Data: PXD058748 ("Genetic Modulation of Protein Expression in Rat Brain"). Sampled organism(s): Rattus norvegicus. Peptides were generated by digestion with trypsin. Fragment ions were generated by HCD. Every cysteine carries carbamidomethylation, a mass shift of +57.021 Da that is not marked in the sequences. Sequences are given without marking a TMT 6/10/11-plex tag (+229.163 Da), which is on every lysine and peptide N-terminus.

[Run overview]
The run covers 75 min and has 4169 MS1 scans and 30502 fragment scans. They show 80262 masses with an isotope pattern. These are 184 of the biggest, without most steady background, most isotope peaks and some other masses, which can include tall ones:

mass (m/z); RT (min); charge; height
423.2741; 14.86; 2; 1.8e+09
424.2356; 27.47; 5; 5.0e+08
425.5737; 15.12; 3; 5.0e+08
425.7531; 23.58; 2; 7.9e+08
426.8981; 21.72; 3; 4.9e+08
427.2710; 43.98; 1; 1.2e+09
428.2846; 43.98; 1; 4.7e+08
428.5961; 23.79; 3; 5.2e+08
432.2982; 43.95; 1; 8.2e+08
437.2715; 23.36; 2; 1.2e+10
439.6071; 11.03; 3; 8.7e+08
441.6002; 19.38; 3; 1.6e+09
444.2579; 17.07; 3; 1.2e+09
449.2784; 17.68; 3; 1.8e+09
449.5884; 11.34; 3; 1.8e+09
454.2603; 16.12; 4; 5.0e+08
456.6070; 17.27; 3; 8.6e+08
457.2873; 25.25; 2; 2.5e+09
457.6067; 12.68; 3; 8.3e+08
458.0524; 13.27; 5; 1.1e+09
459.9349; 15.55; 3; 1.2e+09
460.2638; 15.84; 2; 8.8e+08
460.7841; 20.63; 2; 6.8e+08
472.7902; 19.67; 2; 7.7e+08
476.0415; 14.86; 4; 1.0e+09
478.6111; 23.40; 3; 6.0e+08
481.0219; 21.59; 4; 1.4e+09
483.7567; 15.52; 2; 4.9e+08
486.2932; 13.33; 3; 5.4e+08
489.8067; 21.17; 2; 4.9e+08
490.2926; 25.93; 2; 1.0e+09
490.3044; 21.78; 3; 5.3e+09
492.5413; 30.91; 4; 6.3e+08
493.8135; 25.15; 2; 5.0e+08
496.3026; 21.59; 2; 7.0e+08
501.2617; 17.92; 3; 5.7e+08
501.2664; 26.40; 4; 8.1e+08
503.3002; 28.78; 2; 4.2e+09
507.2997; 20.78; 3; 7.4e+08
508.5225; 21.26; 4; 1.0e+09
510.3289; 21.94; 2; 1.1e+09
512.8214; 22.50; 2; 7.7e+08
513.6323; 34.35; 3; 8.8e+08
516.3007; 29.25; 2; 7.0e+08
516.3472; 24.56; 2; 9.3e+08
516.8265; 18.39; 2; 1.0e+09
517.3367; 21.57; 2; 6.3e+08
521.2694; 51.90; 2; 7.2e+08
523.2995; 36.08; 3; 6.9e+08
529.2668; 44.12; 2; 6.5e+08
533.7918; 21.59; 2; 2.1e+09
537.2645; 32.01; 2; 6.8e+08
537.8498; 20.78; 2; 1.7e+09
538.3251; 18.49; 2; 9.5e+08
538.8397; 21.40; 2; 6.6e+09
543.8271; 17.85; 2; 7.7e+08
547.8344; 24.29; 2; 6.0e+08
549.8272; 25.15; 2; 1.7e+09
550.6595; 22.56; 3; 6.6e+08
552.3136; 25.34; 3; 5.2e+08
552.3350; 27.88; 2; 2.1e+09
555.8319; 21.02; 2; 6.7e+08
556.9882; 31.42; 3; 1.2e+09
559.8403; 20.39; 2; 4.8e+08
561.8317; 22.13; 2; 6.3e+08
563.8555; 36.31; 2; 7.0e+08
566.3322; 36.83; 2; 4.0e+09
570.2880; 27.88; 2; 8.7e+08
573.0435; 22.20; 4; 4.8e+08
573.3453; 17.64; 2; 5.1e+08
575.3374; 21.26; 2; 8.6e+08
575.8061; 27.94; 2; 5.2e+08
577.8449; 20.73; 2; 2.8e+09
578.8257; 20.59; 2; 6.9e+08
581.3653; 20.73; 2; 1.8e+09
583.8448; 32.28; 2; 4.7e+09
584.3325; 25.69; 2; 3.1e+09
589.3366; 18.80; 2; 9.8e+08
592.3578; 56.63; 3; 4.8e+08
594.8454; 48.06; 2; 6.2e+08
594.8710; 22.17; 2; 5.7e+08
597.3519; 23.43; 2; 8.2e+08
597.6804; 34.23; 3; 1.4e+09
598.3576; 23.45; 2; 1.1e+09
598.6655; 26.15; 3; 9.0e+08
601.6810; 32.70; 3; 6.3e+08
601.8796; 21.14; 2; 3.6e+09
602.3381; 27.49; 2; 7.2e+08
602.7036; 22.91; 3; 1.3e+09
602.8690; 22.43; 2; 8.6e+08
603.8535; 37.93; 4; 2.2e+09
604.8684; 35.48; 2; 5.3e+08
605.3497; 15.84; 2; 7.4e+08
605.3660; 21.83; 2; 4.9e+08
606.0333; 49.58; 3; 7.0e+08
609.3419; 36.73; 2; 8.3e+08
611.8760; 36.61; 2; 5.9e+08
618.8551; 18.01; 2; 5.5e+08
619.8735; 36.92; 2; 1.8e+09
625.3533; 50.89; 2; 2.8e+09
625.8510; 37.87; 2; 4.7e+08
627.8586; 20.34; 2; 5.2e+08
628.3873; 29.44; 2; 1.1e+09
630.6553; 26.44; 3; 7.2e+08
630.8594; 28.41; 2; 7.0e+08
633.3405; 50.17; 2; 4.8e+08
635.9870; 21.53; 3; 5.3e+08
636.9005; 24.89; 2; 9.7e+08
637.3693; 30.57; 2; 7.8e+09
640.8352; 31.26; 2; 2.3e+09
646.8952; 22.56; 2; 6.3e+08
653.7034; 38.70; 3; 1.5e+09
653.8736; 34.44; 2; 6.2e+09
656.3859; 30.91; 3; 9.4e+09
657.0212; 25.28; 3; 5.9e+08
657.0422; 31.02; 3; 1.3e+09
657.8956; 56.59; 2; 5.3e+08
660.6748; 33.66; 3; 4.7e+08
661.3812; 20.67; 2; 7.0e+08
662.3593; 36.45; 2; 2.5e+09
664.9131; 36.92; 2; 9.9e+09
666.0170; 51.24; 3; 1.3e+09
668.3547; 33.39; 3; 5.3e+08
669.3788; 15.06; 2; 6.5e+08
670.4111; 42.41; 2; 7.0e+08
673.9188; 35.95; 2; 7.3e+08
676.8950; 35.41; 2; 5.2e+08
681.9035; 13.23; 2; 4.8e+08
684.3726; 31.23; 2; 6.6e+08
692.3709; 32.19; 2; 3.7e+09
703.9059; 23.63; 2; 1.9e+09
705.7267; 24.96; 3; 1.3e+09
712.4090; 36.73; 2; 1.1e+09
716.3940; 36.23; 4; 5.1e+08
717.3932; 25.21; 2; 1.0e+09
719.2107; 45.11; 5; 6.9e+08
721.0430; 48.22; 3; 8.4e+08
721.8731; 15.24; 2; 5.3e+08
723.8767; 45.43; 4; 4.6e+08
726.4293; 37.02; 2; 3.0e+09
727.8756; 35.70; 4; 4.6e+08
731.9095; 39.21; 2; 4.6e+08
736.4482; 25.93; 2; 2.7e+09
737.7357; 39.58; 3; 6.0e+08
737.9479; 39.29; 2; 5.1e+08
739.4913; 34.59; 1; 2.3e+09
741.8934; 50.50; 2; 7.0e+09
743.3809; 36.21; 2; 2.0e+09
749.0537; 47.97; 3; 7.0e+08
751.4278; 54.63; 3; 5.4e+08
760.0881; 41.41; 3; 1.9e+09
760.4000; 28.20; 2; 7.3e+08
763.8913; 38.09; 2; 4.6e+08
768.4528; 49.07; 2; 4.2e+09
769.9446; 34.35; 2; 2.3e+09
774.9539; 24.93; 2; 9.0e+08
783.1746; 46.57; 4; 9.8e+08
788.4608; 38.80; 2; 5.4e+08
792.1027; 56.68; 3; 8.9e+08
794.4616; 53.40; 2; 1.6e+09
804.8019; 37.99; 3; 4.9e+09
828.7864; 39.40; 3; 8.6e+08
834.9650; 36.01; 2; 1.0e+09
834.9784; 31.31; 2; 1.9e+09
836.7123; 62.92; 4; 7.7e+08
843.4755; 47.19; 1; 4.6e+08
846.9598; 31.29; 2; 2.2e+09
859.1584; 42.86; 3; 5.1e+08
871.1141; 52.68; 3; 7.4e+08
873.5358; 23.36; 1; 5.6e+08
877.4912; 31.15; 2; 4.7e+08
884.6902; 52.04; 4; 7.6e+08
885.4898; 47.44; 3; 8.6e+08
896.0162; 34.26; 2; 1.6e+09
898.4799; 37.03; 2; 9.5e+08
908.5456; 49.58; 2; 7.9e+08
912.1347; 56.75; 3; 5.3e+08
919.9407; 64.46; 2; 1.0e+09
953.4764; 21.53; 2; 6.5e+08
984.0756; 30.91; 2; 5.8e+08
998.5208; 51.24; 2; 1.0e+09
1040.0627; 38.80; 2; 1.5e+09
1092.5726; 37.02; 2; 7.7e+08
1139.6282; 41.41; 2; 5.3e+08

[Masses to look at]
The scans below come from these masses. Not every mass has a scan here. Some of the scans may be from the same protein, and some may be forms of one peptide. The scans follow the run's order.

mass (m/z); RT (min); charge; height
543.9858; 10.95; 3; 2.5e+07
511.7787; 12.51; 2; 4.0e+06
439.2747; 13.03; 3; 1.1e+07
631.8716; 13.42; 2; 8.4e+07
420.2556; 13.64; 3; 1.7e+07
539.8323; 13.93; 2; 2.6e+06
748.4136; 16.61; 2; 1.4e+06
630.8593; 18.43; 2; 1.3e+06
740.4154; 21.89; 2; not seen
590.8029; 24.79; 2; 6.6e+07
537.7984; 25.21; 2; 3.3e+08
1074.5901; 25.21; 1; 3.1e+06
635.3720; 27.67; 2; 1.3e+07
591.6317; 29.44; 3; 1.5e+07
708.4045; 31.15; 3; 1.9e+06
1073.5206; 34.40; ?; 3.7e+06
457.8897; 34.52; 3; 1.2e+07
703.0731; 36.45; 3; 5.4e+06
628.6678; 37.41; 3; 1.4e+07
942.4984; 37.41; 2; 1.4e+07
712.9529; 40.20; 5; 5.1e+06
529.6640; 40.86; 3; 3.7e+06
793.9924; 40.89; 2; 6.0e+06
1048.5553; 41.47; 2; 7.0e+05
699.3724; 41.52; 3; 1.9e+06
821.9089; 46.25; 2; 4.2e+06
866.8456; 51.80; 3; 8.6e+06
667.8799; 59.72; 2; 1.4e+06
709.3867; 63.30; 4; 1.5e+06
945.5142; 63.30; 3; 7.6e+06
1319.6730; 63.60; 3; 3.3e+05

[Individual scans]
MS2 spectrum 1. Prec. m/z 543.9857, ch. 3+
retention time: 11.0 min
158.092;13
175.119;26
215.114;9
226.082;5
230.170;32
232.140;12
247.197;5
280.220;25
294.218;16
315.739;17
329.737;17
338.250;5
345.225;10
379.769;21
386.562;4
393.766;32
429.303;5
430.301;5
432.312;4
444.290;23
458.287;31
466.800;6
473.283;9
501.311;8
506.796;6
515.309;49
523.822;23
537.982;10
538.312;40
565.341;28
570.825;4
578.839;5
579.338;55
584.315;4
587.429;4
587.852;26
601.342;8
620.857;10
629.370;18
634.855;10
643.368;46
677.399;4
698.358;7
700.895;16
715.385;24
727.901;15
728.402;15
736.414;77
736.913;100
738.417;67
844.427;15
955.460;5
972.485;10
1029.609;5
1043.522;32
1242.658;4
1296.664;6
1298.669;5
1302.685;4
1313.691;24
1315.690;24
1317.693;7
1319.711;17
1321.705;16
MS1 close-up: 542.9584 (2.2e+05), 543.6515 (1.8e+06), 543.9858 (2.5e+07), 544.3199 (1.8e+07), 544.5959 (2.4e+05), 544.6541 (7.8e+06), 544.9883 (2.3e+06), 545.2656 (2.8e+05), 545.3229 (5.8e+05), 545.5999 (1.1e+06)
Peak identities:
  175.119 y1
  232.140 y2
  345.225 y3
  473.283 y4
  601.342 y5
  715.385 y6
  844.427 y7
  972.485 y8
  1043.522 y9
  587.429 b1
  294.218 b1^2
  329.737 b2^2
  393.766 b3^2
  458.287 b4^2
  1029.609 b5
  515.309 b5^2
  579.338 b6^2
  643.368 b7^2
  158.092 y1-NH3
  215.114 y2-NH3
  584.315 y5-NH3
  698.358 y6-NH3
  955.460 y8-NH3
  506.796 b5-NH3^2
  570.825 b6-NH3^2
  634.855 b7-NH3^2
  537.982 precursor-H2O^3
  538.312 precursor-NH3^3
  230.170 whole tag
Top candidate: KAQENQQIGR
Est. probability: 99%
Source protein: DDHD domain containing 2 (Ddhd2, D3ZJ91)

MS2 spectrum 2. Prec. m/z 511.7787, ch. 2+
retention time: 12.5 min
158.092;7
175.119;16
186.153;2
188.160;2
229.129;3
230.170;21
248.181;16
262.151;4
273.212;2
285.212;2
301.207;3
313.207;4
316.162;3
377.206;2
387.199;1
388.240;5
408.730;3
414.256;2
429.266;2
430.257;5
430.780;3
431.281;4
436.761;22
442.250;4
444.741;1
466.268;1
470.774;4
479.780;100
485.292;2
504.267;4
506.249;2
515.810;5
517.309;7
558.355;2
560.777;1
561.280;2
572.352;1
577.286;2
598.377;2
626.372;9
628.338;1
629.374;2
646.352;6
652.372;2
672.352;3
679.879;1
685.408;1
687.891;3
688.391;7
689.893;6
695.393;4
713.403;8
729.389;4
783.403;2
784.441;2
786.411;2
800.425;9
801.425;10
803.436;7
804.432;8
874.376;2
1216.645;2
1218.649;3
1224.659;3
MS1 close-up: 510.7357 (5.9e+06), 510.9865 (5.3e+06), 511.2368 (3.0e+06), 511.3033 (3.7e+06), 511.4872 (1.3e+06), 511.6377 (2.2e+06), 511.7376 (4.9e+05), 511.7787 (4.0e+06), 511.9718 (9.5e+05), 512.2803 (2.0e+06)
Peak identities:
  175.119 y1
  517.309 y5
  646.352 y6
  377.206 b1
  506.249 b2
  577.286 b3
  158.092 y1-NH3
  229.129 y2-NH3
  316.162 y3-NH3
  628.338 y6-H2O
  442.250 b2-CH4SO
  626.372 b4-CH4SO
  713.403 b5-CH4SO
  784.441 b6-CH4SO
  479.780 precursor-CH4SO^2
  230.170 whole tag
Top candidate: M(ox)EALSAR
Est. probability: 85%
Source protein: Calmodulin-regulated spectrin-associated protein 1 (Camsap1, D3Z8E6)

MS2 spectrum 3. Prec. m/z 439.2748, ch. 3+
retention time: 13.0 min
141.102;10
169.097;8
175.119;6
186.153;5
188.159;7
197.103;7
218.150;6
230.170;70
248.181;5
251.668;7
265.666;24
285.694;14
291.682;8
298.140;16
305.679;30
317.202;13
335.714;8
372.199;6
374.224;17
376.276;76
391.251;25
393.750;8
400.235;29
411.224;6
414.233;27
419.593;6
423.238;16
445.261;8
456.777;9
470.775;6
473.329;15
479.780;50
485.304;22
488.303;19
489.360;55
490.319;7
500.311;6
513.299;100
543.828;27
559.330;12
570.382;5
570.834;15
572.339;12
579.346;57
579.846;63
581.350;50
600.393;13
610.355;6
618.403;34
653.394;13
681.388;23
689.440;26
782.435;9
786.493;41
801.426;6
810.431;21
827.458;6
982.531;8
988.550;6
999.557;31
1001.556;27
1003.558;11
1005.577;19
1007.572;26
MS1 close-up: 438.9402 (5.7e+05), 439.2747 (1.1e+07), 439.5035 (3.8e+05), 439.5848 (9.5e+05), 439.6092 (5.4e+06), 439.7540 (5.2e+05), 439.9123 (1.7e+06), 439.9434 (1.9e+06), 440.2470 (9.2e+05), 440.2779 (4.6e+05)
Peak identities:
  376.276 y1
  489.360 y2
  618.403 y3
  689.440 y4
  786.493 y5
  393.750 y5^2
  500.311 y7^2
  317.202 b1
  374.224 b2
  265.666 b3^2
  827.458 b6
  414.233 b6^2
  470.775 b7^2
  600.393 y3-H2O
  513.299 b3-NH3
  610.355 b4-NH3
  305.679 b4-NH3^2
  681.388 b5-NH3
  810.431 b6-NH3
  141.102 internal PA-CO
  169.097 internal PA
  298.140 internal PAE
  411.224 internal PAEL
  230.170 whole tag
Top candidate: SGRPAELK
Est. probability: 99%
Source protein: Calmodulin-regulated spectrin-associated protein 1 (Camsap1, D3Z8E6)

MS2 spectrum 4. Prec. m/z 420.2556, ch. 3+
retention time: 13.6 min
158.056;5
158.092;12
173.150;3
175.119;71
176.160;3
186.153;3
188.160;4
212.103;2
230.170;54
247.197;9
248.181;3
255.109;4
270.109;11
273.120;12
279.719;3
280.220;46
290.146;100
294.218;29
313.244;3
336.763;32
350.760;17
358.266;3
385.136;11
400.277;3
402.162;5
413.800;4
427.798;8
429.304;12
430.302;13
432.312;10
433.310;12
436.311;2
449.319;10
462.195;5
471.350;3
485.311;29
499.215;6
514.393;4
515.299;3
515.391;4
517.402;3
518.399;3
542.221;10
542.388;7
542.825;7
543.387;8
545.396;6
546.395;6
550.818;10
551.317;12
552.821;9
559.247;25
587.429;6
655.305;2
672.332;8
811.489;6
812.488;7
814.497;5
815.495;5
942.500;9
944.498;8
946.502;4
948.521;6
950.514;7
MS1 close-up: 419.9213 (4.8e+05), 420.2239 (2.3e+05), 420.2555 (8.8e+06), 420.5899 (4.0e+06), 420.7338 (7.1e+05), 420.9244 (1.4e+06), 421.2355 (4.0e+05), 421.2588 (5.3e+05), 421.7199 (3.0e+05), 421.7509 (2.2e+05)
Peak identities:
  175.119 y1
  290.146 y2
  462.195 y4
  559.247 y5
  672.332 y6
  587.429 b1
  294.218 b1^2
  350.760 b2^2
  427.798 b4^2
  485.311 b5^2
  542.825 b6^2
  158.092 y1-NH3
  273.120 y2-NH3
  542.221 y5-NH3
  655.305 y6-NH3
  270.109 internal PGD
  385.136 internal PGDD
  230.170 whole tag
Top candidate: KLPGDDR
Est. probability: 99%
Source protein: Afadin (Afdn, O35889)

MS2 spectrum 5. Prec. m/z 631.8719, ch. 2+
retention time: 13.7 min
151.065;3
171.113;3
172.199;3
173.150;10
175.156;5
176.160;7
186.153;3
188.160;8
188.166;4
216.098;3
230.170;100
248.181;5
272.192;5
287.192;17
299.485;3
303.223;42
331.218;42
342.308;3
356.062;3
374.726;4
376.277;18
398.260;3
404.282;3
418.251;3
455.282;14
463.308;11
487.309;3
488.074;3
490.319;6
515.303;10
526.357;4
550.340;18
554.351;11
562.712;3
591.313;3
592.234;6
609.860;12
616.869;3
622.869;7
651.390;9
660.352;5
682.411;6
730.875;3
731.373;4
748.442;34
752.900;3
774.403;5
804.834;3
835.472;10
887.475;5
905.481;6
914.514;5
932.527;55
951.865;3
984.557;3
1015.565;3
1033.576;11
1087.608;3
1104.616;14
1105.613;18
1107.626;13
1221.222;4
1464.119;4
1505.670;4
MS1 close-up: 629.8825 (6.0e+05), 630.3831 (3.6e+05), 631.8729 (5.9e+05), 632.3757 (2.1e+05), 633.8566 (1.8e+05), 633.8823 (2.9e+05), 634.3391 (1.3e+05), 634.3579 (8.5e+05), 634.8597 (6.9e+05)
Peak identities:
  376.277 y1
  463.308 y2
  550.340 y3
  651.390 y4
  748.442 y5
  374.726 y5^2
  835.472 y6
  932.527 y7
  331.218 b1
  515.303 b3
  887.475 b7
  914.514 y7-H2O
  303.223 a1
  487.309 a3
  622.869 precursor-H2O^2
  230.170 whole tag
Top candidate: TPSPTSSK
Est. probability: 99%
Source protein: Adenylyl cyclase-associated protein 2 (Cap2, P52481)

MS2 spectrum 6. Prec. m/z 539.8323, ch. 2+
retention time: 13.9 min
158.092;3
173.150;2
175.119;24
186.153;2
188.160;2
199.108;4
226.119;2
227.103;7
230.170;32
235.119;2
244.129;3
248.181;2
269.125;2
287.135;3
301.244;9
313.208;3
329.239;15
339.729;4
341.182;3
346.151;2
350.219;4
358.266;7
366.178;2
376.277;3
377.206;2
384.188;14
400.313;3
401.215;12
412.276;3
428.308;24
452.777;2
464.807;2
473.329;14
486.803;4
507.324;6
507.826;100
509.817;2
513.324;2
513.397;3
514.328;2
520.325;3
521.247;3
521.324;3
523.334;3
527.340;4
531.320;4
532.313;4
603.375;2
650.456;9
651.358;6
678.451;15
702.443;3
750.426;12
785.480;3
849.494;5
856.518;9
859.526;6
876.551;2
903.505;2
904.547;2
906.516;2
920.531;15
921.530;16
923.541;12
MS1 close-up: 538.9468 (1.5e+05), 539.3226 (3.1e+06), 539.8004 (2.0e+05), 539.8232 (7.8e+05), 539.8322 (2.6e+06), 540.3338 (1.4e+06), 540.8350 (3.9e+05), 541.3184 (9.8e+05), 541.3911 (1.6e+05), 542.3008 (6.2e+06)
Peak identities:
  175.119 y1
  401.215 y3
  651.358 y5
  750.426 y6
  329.239 b1
  428.308 b2
  678.451 b4
  339.729 b4^2
  904.547 b6
  452.777 b6^2
  158.092 y1-NH3
  287.135 y2-NH3
  384.188 y3-NH3
  521.247 y4-NH3
  301.244 a1
  400.313 a2
  513.397 a3
  650.456 a4
  876.551 a6
  531.320 precursor-NH3^2
  350.219 internal VLH
  230.170 whole tag
Top candidate: VVLHPER
Est. probability: 80%
Source protein: Haptoglobin (Hp, P06866), if the peptide is right

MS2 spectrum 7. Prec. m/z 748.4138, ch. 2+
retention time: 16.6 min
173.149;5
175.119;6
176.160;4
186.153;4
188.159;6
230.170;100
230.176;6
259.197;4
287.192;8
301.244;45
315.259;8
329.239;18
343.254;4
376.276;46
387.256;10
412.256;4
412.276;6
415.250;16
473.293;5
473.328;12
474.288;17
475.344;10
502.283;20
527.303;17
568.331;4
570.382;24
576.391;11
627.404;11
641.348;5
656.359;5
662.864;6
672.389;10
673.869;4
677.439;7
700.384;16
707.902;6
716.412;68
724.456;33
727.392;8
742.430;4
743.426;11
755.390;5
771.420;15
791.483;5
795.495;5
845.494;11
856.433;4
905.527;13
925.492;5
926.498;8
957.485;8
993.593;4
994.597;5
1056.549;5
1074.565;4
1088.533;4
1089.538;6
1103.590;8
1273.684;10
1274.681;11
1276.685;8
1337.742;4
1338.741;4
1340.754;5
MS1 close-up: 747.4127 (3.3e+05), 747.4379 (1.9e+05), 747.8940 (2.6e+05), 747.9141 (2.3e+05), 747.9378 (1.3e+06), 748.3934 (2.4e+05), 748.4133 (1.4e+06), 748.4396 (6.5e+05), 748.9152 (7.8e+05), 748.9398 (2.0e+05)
Peak identities:
  376.276 y1
  475.344 y2
  576.391 y3
  677.439 y4
  791.483 y5
  905.527 y6
  329.239 b1
  1103.590 y8-CH4SO
  412.276 b2-CH4SO
  527.303 b3-CH4SO
  641.348 b4-CH4SO
  755.390 b5-CH4SO
  856.433 b6-CH4SO
  957.485 b7-CH4SO
  1056.549 b8-CH4SO
  301.244 a1
  716.412 precursor-CH4SO^2
  230.170 whole tag
Top candidate: VM(ox)DNNTTVK
Est. probability: 99%
Source protein: Protein Shroom2 (Shroom2, Q7TP36)
Probable second peptide in the scan: GQSPTAPGPPK, charge 2, m/z 747.94; its peaks: b2 415.250, y2 473.328, b3 502.283, y3 570.382, y4 627.404, b5 700.384, y5 724.456, b6 771.420, y6 795.495, b8 925.492, y8 993.593

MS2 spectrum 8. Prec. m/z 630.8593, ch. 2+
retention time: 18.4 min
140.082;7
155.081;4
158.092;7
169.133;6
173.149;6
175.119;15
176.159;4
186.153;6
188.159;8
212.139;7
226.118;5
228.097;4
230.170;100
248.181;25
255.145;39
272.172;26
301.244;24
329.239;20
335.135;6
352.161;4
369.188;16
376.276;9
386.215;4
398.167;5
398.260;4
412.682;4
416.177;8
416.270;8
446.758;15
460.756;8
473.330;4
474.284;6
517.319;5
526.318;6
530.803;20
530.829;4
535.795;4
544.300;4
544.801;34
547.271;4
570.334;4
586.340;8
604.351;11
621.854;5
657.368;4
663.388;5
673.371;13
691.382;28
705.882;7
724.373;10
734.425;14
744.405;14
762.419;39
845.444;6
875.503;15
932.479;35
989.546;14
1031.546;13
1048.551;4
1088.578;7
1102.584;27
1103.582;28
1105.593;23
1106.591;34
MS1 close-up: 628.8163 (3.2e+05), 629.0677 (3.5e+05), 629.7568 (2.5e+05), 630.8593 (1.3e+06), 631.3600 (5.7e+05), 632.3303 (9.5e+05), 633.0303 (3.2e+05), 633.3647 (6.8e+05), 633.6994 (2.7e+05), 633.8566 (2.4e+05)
Peak identities:
  175.119 y1
  272.172 y2
  386.215 y3
  570.334 y5
  657.368 y6
  744.405 y7
  845.444 y8
  932.479 y9
  329.239 b1
  416.270 b2
  517.319 b3
  604.351 b4
  691.382 b5
  762.419 b6
  875.503 b7
  989.546 b8
  158.092 y1-NH3
  255.145 y2-NH3
  369.188 y3-NH3
  398.260 b2-H2O
  586.340 b4-H2O
  673.371 b5-H2O
  301.244 a1
  663.388 a5
  734.425 a6
  621.854 precursor-H2O^2
  230.170 whole tag
Top candidate: VSTSSALNPR
Est. probability: 99%
Source protein: Muscular LMNA-interacting protein (Mlip, A0A096MK47)

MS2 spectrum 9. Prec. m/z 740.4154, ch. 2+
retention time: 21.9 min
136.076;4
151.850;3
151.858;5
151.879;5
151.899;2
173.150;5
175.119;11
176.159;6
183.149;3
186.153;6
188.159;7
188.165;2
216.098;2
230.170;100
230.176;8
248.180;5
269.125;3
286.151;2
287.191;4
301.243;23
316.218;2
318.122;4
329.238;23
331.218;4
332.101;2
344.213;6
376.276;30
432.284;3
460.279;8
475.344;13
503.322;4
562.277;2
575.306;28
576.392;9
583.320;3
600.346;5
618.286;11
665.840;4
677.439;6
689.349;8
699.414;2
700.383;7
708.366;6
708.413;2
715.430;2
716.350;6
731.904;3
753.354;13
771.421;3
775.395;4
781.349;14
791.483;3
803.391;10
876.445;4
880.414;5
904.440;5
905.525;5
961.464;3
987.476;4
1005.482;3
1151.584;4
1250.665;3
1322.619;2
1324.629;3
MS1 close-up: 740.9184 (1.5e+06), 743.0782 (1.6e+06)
Against scan 7, this peptide measures about 16.00 Da lighter. The peaks in common include that scan's b1, y1, y2, y3, y4, y5 and y6.
Peak identities:
  376.276 y1
  475.344 y2
  576.392 y3
  677.439 y4
  791.483 y5
  905.525 y6
  1151.584 y8
  329.238 b1
  460.279 b2
  575.306 b3
  689.349 b4
  803.391 b5
  904.440 b6
  1005.482 b7
  987.476 b7-H2O
  301.243 a1
  432.284 a2
  775.395 a5
  876.445 a6
  731.904 precursor-NH3^2
  230.170 whole tag
Top candidate: VMDNNTTVK
Est. probability: 99%
Source protein: Protein Shroom2 (Shroom2, Q7TP36)

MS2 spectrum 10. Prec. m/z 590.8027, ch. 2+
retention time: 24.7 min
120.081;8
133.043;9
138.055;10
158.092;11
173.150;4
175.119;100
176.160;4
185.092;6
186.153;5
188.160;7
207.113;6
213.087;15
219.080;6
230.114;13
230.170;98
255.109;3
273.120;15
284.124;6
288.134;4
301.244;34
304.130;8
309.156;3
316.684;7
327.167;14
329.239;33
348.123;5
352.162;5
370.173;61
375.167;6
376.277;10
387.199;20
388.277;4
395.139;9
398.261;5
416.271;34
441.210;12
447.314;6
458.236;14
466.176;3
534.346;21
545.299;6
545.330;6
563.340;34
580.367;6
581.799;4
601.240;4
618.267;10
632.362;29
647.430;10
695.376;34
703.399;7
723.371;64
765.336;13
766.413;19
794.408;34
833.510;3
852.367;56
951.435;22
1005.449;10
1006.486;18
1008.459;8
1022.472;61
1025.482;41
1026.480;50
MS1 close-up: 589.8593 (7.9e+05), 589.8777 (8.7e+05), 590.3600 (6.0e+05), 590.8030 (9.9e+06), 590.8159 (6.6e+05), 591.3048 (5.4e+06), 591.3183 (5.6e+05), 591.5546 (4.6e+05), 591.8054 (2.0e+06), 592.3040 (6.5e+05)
Peak identities:
  175.119 y1
  387.199 y3
  458.236 y4
  618.267 y5
  765.336 y6
  852.367 y7
  329.239 b1
  416.271 b2
  563.340 b3
  723.371 b4
  794.408 b5
  1006.486 b7
  158.092 y1-NH3
  273.120 y2-NH3
  370.173 y3-NH3
  441.210 y4-NH3
  601.240 y5-NH3
  398.261 b2-H2O
  545.330 b3-H2O
  301.244 a1
  388.277 a2
  695.376 a4
  766.413 a5
  581.799 precursor-H2O^2
  185.092 internal PD-CO
  213.087 internal PD
  284.124 internal APD
  395.139 internal SFC
  466.176 internal SFCA
  120.081 F immonium
  133.043 C(cam) immonium
  230.170 whole tag
Top candidate: VSFCAPDR
Est. probability: 99%
Source protein: Numb-like protein (Numbl, A1L1I3) (or a close relative)

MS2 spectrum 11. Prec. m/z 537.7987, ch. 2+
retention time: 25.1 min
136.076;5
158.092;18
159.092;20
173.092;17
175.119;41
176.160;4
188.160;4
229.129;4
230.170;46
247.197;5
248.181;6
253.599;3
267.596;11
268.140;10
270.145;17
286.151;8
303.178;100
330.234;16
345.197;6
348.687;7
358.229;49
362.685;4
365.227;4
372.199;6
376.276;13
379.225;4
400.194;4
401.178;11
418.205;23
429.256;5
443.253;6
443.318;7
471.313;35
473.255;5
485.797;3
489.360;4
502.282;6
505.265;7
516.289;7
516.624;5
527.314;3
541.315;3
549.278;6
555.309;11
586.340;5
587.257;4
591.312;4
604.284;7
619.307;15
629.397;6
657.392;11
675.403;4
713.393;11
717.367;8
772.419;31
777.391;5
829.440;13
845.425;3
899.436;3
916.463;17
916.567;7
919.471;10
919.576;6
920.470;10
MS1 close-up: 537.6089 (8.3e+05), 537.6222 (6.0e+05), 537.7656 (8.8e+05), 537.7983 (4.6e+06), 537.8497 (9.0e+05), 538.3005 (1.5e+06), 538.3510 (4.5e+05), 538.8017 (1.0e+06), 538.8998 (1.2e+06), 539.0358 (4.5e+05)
Peak identities:
  175.119 y1
  303.178 y3
  418.205 y4
  604.284 y5
  717.367 y6
  358.229 b1
  471.313 b2
  657.392 b3
  772.419 b4
  829.440 b5
  158.092 y1-NH3
  229.129 y2-NH3
  286.151 y3-NH3
  400.194 y4-H2O
  401.178 y4-NH3
  587.257 y5-NH3
  330.234 a1
  443.318 a2
  629.397 a3
  159.092 W immonium
  230.170 whole tag
Top candidate: QLWDGAR
Est. probability: 99%
Source protein: Neuroplastin (Nptn, P97546) (or a close relative)

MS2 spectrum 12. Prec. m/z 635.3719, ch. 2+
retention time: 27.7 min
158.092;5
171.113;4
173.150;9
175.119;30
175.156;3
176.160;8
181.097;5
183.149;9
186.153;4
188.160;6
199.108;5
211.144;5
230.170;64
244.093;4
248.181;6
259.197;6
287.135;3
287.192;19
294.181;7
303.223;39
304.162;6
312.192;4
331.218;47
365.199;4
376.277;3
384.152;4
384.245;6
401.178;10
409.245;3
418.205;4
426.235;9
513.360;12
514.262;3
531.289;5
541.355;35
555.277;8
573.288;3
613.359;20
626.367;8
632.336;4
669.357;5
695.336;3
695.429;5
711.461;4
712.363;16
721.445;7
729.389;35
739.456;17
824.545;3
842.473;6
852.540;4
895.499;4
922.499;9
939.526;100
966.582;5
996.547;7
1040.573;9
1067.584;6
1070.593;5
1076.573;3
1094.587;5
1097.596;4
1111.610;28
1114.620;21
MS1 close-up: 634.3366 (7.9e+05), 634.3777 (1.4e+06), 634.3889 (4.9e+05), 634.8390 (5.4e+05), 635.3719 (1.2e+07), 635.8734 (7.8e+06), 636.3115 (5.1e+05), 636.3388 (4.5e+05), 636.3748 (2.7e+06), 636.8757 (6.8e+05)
Peak identities:
  175.119 y1
  304.162 y2
  418.205 y3
  531.289 y4
  632.336 y5
  729.389 y6
  365.199 y6^2
  842.473 y7
  939.526 y8
  331.218 b1
  541.355 b3
  739.456 b5
  852.540 b6
  966.582 b7
  158.092 y1-NH3
  287.135 y2-NH3
  401.178 y3-NH3
  514.262 y4-NH3
  712.363 y6-NH3
  922.499 y8-NH3
  721.445 b5-H2O
  303.223 a1
  513.360 a3
  711.461 a5
  824.545 a6
  626.367 precursor-H2O^2
  171.113 internal PT-CO
  181.097 internal PT-H2O
  183.149 internal PL-CO
  199.108 internal PT
  211.144 internal PL
  244.093 internal NE
  294.181 internal LPT-H2O
  312.192 internal LPT
  409.245 internal PLPT
  426.235 internal PTLN
  555.277 internal PTLNE
  230.170 whole tag
Top candidate: TPLPTLNER
Est. probability: 99%
Source protein: Serine/threonine-protein kinase MARK2 (Mark2, O08679)

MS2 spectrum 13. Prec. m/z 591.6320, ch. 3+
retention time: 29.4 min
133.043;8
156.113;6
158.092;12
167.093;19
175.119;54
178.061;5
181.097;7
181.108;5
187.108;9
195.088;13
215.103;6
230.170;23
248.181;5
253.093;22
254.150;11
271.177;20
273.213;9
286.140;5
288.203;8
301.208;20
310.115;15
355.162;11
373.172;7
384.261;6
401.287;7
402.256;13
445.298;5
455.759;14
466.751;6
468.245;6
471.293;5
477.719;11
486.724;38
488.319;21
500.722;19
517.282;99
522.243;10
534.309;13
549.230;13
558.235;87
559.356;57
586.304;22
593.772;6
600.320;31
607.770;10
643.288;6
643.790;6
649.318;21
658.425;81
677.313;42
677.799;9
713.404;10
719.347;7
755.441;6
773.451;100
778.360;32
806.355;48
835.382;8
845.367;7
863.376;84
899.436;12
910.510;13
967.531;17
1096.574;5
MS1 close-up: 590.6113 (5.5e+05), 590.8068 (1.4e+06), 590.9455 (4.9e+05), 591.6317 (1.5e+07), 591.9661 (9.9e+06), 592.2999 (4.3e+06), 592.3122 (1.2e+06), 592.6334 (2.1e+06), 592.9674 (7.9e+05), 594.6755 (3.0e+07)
Peak identities:
  175.119 y1
  288.203 y2
  401.287 y3
  488.319 y4
  559.356 y5
  658.425 y6
  773.451 y7
  910.510 y8
  455.759 y8^2
  967.531 y9
  1096.574 y10
  301.208 b1
  402.256 b2
  517.282 b3
  677.313 b4
  806.355 b5
  863.376 b6
  500.722 b7^2
  558.235 b8^2
  607.770 b9^2
  643.288 b10^2
  158.092 y1-NH3
  271.177 y2-NH3
  384.261 y3-NH3
  471.293 y4-NH3
  755.441 y7-H2O
  845.367 b6-H2O
  549.230 b8-H2O^2
  677.799 b11-H2O^2
  273.213 a1
  649.318 a4
  778.360 a5
  835.382 a6
  167.093 internal GH-CO
  187.108 internal DV-CO
  195.088 internal GH
  215.103 internal DV
  253.093 internal HD
  286.140 internal DVA
  310.115 internal GHD
  373.172 internal DVAS
  133.043 C(cam) immonium
  230.170 whole tag
  643.790 b10^2 isotope
Top candidate: ATDCEGHDVASLLR
Est. probability: 99%
Source protein: Hexokinase-1 (Hk1, P05708)

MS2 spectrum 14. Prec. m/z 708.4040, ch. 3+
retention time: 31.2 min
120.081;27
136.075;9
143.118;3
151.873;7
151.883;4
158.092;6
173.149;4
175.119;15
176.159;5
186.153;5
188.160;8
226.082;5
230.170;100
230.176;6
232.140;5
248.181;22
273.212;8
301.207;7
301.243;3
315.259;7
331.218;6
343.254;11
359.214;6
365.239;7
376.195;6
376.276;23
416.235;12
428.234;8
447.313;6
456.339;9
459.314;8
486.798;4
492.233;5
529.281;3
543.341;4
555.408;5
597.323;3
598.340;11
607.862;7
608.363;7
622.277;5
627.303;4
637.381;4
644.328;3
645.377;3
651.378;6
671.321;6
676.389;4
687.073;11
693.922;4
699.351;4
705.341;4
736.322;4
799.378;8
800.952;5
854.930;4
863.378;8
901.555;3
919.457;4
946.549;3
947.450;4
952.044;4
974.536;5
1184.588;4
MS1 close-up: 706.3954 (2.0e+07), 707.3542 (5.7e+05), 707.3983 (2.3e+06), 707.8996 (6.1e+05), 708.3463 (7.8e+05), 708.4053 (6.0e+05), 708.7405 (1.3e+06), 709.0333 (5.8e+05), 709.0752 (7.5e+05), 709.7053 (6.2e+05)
Peak identities:
  376.276 y1
  359.214 b1
  486.798 b4^2
  543.341 b5^2
  607.862 b6^2
  651.378 b7^2
  800.952 b10^2
  459.314 y2-CH4SO
  645.377 y4-CH4SO
  974.536 y7-CH4SO
  597.323 b3-H2O
  331.218 a1
  687.073 precursor-CH4SO^3
  230.170 whole tag
  608.363 b6^2 isotope
Top candidate: EQQKLESIADM(ox)K
Est. probability: 90%
Source protein: Vacuolar protein sorting-associated protein 45 (Vps45, O08700)

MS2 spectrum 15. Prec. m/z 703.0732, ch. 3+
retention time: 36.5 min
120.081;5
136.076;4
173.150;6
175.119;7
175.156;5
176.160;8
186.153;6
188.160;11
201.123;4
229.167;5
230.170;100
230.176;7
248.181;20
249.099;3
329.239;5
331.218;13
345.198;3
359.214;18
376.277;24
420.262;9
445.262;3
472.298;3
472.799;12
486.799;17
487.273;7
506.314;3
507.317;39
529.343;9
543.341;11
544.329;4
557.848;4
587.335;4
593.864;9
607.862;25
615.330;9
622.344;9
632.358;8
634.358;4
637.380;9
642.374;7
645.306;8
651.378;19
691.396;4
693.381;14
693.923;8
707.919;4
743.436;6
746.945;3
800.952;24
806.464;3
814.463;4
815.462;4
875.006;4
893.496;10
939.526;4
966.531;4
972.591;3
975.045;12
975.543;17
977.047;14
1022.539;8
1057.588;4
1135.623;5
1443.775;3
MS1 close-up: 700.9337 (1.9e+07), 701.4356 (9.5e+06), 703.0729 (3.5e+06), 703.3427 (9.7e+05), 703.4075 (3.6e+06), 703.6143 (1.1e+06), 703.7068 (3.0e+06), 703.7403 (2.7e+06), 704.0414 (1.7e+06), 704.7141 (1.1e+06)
Compared with scan 14, this peptide measures about 15.99 Da lighter. Shared peaks include scan 14's b1, b4^2, b5^2, b6^2, b7^2, b10^2 and y1.
Peak identities:
  376.277 y1
  507.317 y2
  622.344 y3
  693.381 y4
  806.464 y5
  893.496 y6
  1022.539 y7
  1135.623 y8
  746.945 y9^2
  875.006 y11^2
  359.214 b1
  487.273 b2
  615.330 b3
  972.591 b4
  486.799 b4^2
  543.341 b5^2
  607.862 b6^2
  651.378 b7^2
  707.919 b8^2
  743.436 b9^2
  800.952 b10^2
  642.374 b7-H2O^2
  331.218 a1
  587.335 a3
  201.123 internal SI
  230.170 whole tag
Top candidate: EQQKLESIADMK
Est. probability: 99%
Source protein: Vacuolar protein sorting-associated protein 45 (Vps45, O08700)

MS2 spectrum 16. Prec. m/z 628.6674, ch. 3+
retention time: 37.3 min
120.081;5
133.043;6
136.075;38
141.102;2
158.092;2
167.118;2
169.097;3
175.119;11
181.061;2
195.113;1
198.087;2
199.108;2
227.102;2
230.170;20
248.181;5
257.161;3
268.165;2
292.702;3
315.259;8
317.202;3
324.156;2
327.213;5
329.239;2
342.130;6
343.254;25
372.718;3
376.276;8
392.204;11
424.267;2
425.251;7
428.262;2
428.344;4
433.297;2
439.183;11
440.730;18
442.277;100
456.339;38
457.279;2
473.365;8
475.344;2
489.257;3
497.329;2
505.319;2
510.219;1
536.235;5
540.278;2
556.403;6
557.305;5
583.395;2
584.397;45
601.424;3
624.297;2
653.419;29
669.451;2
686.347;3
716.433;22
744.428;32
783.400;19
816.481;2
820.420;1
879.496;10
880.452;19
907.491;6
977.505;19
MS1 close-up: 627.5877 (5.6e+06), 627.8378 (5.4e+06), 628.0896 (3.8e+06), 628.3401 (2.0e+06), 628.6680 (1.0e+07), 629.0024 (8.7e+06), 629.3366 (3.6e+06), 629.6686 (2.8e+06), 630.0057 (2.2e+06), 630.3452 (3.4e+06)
Peak identities:
  175.119 y1
  442.277 y4
  557.305 y5
  686.347 y6
  783.400 y7
  392.204 y7^2
  880.452 y8
  440.730 y8^2
  977.505 y9
  489.257 y9^2
  343.254 b1
  456.339 b2
  584.397 b3
  744.428 b4
  907.491 b5
  158.092 y1-NH3
  257.161 y2-NH3
  327.213 y3-H2O
  424.267 y4-H2O
  425.251 y4-NH3
  540.278 y5-NH3
  315.259 a1
  428.344 a2
  556.403 a3
  716.433 a4
  879.496 a5
  141.102 internal PA-CO
  167.118 internal PP-CO
  169.097 internal PA
  195.113 internal PP
  199.108 internal PE-CO
  227.102 internal PE
  268.165 internal PAV
  324.156 internal PPE
  342.130 internal PED
  439.183 internal PPED
  510.219 internal PEDPA
  536.235 internal PPPED
  133.043 C(cam) immonium
  136.075 Y immonium
  230.170 whole tag
Top candidate: LLQCYPPPEDPAVR
Est. probability: 99%
Source protein: AP-2 complex subunit alpha (Ap2a2, Q66HM2)

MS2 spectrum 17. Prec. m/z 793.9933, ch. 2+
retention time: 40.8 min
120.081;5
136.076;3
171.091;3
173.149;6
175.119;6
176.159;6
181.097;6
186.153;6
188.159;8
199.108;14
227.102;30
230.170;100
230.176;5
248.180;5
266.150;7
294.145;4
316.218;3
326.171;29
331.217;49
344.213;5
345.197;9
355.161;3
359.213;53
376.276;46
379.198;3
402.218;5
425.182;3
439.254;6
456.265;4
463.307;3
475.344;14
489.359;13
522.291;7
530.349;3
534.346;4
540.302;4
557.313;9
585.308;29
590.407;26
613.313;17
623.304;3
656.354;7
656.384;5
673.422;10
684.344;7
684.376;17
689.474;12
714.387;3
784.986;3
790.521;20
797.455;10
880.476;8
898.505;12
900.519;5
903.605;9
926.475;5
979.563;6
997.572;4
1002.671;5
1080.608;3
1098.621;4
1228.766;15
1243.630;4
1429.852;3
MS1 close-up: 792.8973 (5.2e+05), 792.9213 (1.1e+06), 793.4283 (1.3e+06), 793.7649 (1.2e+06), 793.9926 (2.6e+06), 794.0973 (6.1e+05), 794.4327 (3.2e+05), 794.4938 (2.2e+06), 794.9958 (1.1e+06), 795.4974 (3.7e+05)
Peak identities:
  376.276 y1
  489.359 y2
  590.407 y3
  689.474 y4
  790.521 y5
  903.605 y6
  1002.671 y7
  1228.766 y9
  359.213 b1
  456.265 b2
  585.308 b3
  684.376 b4
  797.455 b5
  898.505 b6
  997.572 b7
  1098.621 b8
  979.563 b7-H2O
  1080.608 b8-H2O
  331.217 a1
  557.313 a3
  656.384 a4
  784.986 precursor-H2O^2
  199.108 internal PE-CO
  227.102 internal PE
  326.171 internal PEV
  439.254 internal PEVI
  540.302 internal PEVIT
  230.170 whole tag
Top candidate: EPEVITVTLK
Est. probability: 99%
Source protein: Afadin (Afdn, O35889)

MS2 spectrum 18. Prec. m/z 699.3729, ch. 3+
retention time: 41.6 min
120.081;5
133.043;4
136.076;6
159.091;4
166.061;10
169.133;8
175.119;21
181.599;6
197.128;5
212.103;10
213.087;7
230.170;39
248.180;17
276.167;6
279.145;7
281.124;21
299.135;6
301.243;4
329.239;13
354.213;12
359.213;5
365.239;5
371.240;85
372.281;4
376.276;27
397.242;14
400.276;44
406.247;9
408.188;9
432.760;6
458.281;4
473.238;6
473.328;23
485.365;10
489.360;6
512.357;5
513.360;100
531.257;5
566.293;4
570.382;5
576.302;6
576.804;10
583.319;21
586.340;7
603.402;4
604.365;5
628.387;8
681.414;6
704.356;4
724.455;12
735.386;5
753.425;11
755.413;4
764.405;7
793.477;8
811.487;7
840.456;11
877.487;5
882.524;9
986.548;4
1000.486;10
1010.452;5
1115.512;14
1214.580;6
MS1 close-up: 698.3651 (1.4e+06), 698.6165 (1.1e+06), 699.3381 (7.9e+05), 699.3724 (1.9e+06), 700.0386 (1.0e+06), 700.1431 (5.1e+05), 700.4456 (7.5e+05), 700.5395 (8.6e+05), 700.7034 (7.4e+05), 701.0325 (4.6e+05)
Peak identities:
  175.119 y1
  371.240 y3
  583.319 y5
  753.425 y7
  840.456 y8
  1000.486 y9
  1115.512 y10
  1214.580 y11
  329.239 b1
  400.276 b2
  513.360 b3
  724.455 b5
  811.487 b6
  882.524 b7
  354.213 y3-NH3
  566.293 y5-NH3
  793.477 b6-H2O
  301.243 a1
  372.281 a2
  485.365 a3
  169.133 internal PV-CO
  197.128 internal PV
  212.103 internal PN
  213.087 internal PD
  281.124 internal PNS-H2O
  299.135 internal PNS
  133.043 C(cam) immonium
  230.170 whole tag
Top candidate: VAIPNSAVDCSGLPDPVR
Est. probability: 99%
Source protein: Similar to RIKEN cDNA 9330182L06 (Predicted), isoform CRA_a (Elapor2, A6K224)

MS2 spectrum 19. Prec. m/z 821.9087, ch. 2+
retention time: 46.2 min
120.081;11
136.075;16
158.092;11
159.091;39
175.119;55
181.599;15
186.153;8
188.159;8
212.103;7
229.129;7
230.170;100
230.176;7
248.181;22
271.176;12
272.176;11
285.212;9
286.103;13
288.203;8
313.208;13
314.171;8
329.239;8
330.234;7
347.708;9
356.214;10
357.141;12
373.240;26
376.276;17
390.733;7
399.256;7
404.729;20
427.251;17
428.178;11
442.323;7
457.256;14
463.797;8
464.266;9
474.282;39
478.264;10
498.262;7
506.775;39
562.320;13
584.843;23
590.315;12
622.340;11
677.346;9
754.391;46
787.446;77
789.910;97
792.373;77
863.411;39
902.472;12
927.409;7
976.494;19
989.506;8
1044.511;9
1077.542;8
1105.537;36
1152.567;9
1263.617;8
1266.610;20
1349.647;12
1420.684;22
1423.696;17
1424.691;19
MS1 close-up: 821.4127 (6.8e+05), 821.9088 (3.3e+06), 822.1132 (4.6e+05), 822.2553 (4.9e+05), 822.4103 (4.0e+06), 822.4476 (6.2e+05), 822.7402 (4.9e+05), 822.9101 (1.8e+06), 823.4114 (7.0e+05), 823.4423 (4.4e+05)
Peak identities:
  175.119 y1
  288.203 y2
  474.282 y3
  787.446 y6
  902.472 y7
  989.506 y8
  1152.567 y9
  1266.610 y10
  927.409 b6
  158.092 y1-NH3
  271.176 y2-NH3
  457.256 y3-NH3
  427.251 b2-CH4SO
  590.315 b3-CH4SO
  677.346 b4-CH4SO
  792.373 b5-CH4SO
  863.411 b6-CH4SO
  976.494 b7-CH4SO
  1105.537 b8-CH4SO
  789.910 precursor-CH4SO^2
  314.171 internal AIE
  136.075 Y immonium
  159.091 W immonium
  230.170 whole tag
Top candidate: M(ox)NYSDAIEWLR
Est. probability: 99%
Source protein: Asparagine--tRNA ligase, cytoplasmic (Nars1, F1LPV0)

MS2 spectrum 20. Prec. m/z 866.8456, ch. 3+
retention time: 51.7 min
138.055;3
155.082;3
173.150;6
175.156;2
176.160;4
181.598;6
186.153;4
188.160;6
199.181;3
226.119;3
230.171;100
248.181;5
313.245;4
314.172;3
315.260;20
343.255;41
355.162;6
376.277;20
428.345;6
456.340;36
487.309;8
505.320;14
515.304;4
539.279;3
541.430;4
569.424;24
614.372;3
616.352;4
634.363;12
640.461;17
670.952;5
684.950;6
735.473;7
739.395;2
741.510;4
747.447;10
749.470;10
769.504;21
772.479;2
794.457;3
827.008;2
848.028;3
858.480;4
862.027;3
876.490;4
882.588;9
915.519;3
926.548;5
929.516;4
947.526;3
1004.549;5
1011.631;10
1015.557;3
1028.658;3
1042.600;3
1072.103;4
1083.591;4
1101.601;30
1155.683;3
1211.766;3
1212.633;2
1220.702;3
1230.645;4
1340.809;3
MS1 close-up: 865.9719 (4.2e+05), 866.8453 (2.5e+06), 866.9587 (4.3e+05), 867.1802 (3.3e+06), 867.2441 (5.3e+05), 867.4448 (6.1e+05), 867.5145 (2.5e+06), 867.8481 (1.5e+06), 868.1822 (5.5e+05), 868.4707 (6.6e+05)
Peak identities:
  376.277 y1
  505.320 y2
  634.363 y3
  747.447 y4
  876.490 y5
  947.526 y6
  1004.549 y7
  1101.601 y8
  1230.645 y9
  794.457 y10^2
  915.519 y12^2
  1015.557 y14^2
  1072.103 y15^2
  343.255 b1
  456.340 b2
  569.424 b3
  640.461 b4
  769.504 b5
  882.588 b6
  1011.631 b7
  684.950 b8^2
  749.470 b9^2
  862.027 b12^2
  926.548 b13^2
  487.309 y2-H2O
  616.352 y3-H2O
  858.480 y5-H2O
  929.516 y6-H2O
  1083.591 y8-H2O
  1212.633 y9-H2O
  315.260 a1
  428.345 a2
  541.430 a3
  741.510 a5
  155.082 internal PG
  226.119 internal PGA
  314.172 internal LAE
  355.162 internal EPGA
  230.171 whole tag
Top candidate: LLLAELEKEPGAEIEEK
Est. probability: 99%
Source protein: Inositol hexakisphosphate and diphosphoinositol-pentakisphosphate kinase 1 (Ppip5k1, P0C644)

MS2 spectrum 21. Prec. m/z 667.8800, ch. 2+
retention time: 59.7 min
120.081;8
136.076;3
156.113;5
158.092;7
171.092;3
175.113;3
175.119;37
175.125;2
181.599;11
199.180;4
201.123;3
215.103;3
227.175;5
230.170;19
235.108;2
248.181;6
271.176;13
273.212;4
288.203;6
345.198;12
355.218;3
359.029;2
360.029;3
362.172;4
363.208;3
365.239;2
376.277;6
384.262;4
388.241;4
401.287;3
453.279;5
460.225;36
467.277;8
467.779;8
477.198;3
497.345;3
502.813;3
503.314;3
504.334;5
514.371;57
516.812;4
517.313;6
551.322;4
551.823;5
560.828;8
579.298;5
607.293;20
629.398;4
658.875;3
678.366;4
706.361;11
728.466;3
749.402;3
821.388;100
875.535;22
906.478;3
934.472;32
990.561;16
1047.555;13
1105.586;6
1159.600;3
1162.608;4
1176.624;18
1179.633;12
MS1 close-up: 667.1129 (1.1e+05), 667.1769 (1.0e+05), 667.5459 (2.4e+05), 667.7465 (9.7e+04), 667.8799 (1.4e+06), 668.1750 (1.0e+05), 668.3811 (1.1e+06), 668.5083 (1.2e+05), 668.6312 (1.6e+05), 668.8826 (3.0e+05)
Peak identities:
  175.119 y1
  288.203 y2
  401.287 y3
  514.371 y4
  629.398 y5
  728.466 y6
  875.535 y7
  990.561 y8
  345.198 b1
  460.225 b2
  607.293 b3
  706.361 b4
  821.388 b5
  934.472 b6
  1047.555 b7
  158.092 y1-NH3
  271.176 y2-NH3
  384.262 y3-NH3
  497.345 y4-NH3
  579.298 a3
  678.366 a4
  906.478 a6
  658.875 precursor-H2O^2
  199.180 internal LL-CO
  215.103 internal VD
  227.175 internal LL
  362.172 internal DFV
  477.198 internal DFVD
  120.081 F immonium
  230.170 whole tag
Top candidate: DDFVDLLLR
Est. probability: 99%
Source protein: Protein phosphatase 6, regulatory subunit 1 (Ppp6r1, A0ABK0LTU6)

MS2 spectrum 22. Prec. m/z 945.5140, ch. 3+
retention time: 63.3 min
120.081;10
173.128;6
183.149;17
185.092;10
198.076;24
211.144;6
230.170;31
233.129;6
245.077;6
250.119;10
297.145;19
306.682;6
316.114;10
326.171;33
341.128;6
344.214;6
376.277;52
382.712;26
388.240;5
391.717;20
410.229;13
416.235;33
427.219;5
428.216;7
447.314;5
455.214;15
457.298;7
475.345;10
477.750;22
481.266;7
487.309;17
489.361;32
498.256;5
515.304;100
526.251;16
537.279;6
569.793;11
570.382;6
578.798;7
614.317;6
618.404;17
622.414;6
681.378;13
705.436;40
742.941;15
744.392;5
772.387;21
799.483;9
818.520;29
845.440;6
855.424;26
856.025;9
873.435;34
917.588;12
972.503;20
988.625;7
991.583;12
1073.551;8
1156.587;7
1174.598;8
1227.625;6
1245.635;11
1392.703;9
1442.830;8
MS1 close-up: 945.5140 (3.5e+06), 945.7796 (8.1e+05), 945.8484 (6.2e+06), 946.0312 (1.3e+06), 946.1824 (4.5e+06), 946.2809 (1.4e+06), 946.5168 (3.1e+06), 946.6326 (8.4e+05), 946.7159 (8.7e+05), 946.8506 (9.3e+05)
Peak identities:
  376.277 y1
  489.361 y2
  618.404 y3
  705.436 y4
  818.520 y5
  917.588 y6
  988.625 y7
  1442.830 y11
  416.235 b2
  515.304 b3
  772.387 b5
  873.435 b6
  972.503 b7
  1073.551 b8
  1174.598 b9
  1245.635 b10
  1392.703 b11
  344.214 y4-H2O^2
  855.424 b6-H2O
  1156.587 b9-H2O
  1227.625 b10-H2O
  388.240 a2
  487.309 a3
  744.392 a5
  845.440 a6
  183.149 internal PL-CO
  211.144 internal PL
  245.077 internal DE
  316.114 internal DEA
  326.171 internal EVP
  455.214 internal PLDE
  526.251 internal PLDEA
  120.081 F immonium
  230.170 whole tag
Top candidate: GEVPCTVTTAFPLDEAVLSELK
Est. probability: 99%
Source protein: ATP synthase peripheral stalk subunit OSCP, mitochondrial (Atp5po, Q06647)

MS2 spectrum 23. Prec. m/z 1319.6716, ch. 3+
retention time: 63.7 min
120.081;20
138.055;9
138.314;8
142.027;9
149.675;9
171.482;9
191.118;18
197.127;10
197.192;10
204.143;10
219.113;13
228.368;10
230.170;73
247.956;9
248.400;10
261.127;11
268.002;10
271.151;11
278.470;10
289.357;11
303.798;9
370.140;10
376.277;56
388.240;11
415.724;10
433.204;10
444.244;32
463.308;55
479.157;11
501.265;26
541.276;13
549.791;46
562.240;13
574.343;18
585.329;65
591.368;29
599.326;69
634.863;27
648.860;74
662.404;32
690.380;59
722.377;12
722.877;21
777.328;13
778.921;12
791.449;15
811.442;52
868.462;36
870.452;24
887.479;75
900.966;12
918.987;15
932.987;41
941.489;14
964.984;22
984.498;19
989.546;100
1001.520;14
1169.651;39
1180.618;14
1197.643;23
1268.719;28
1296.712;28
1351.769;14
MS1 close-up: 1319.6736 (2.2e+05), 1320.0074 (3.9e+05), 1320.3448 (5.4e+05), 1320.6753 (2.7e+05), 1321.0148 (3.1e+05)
Peak identities:
  376.277 y1
  463.308 y2
  591.368 y3
  662.404 y4
  791.449 y5
  989.546 y7
  388.240 b2
  887.479 b6
  444.244 b6^2
  1001.520 b7
  501.265 b7^2
  549.791 b8^2
  1197.643 b9
  599.326 b9^2
  1296.712 b10
  648.860 b10^2
  722.377 b11^2
  778.921 b12^2
  964.984 b15^2
  574.343 y3-NH3
  870.452 b6-NH3
  984.498 b7-NH3
  541.276 b8-NH3^2
  1180.618 b9-NH3
  1169.651 a9
  1268.719 a10
  191.118 internal AF-CO
  197.127 internal PV
  219.113 internal AF
  261.127 internal M(ox)L
  120.081 F immonium
  230.170 whole tag
  722.877 b11^2 isotope
Top candidate: SAIRDDNPVVM(ox)LENELM(ox)YGVAFELPTEAQSK
Est. probability: 99%
Source protein: Pyruvate dehydrogenase E1 component subunit beta, mitochondrial (Pdhb, P49432)

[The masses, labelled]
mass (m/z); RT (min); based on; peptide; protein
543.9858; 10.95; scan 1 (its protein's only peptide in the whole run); KAQENQQIGR; Ddhd2 (rests on one peptide)
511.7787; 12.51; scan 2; M(ox)EALSAR; Camsap1
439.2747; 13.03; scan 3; SGRPAELK; Camsap1
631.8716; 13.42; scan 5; TPSPTSSK; Cap2
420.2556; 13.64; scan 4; KLPGDDR; Afdn
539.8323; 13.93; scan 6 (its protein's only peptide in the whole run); VVLHPER (uncertain); Hp, if the peptide is right (rests on one peptide)
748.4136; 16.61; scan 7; VM(ox)DNNTTVK; Shroom2
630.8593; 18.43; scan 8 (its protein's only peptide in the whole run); VSTSSALNPR; Mlip (rests on one peptide)
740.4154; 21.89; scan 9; VMDNNTTVK; Shroom2
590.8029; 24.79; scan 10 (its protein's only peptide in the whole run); VSFCAPDR; Numbl (or a close relative) (rests on one peptide)
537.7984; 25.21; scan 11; QLWDGAR; Nptn (or a close relative)
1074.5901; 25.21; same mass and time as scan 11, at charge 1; QLWDGAR; Nptn (or a close relative)
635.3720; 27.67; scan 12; TPLPTLNER; Mark2
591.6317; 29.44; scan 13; ATDCEGHDVASLLR; Hk1
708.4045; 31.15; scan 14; EQQKLESIADM(ox)K; Vps45
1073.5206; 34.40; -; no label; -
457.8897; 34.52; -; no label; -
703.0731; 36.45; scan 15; EQQKLESIADMK; Vps45
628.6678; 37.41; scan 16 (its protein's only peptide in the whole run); LLQCYPPPEDPAVR; Ap2a2 (rests on one peptide)
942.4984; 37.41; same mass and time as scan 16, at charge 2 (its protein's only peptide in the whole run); LLQCYPPPEDPAVR; Ap2a2 (rests on one peptide)
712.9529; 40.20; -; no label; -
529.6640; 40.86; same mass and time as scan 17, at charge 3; EPEVITVTLK; Afdn
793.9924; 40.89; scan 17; EPEVITVTLK; Afdn
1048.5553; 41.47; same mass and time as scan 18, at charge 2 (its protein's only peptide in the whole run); VAIPNSAVDCSGLPDPVR; Elapor2 (rests on one peptide)
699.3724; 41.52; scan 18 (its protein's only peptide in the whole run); VAIPNSAVDCSGLPDPVR; Elapor2 (rests on one peptide)
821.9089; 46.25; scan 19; M(ox)NYSDAIEWLR; Nars1
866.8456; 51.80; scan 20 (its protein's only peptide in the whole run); LLLAELEKEPGAEIEEK; Ppip5k1 (rests on one peptide)
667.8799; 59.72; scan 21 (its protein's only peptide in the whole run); DDFVDLLLR; Ppp6r1 (rests on one peptide)
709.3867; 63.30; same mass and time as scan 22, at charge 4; GEVPCTVTTAFPLDEAVLSELK; Atp5po
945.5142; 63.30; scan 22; GEVPCTVTTAFPLDEAVLSELK; Atp5po
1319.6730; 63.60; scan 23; SAIRDDNPVVM(ox)LENELM(ox)YGVAFELPTEAQSK; Pdhb

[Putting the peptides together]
- Scans 2 and 3: 2 peptides of Calmodulin-regulated spectrin-associated protein 1 (Camsap1, D3Z8E6). These scans cover residues 916-922 and 1111-1118 of its 1604 residues.
- Scans 4 and 17: 2 peptides of Afadin (Afdn, O35889). These scans cover residues 1011-1020 and 1163-1169 of its 1829 residues.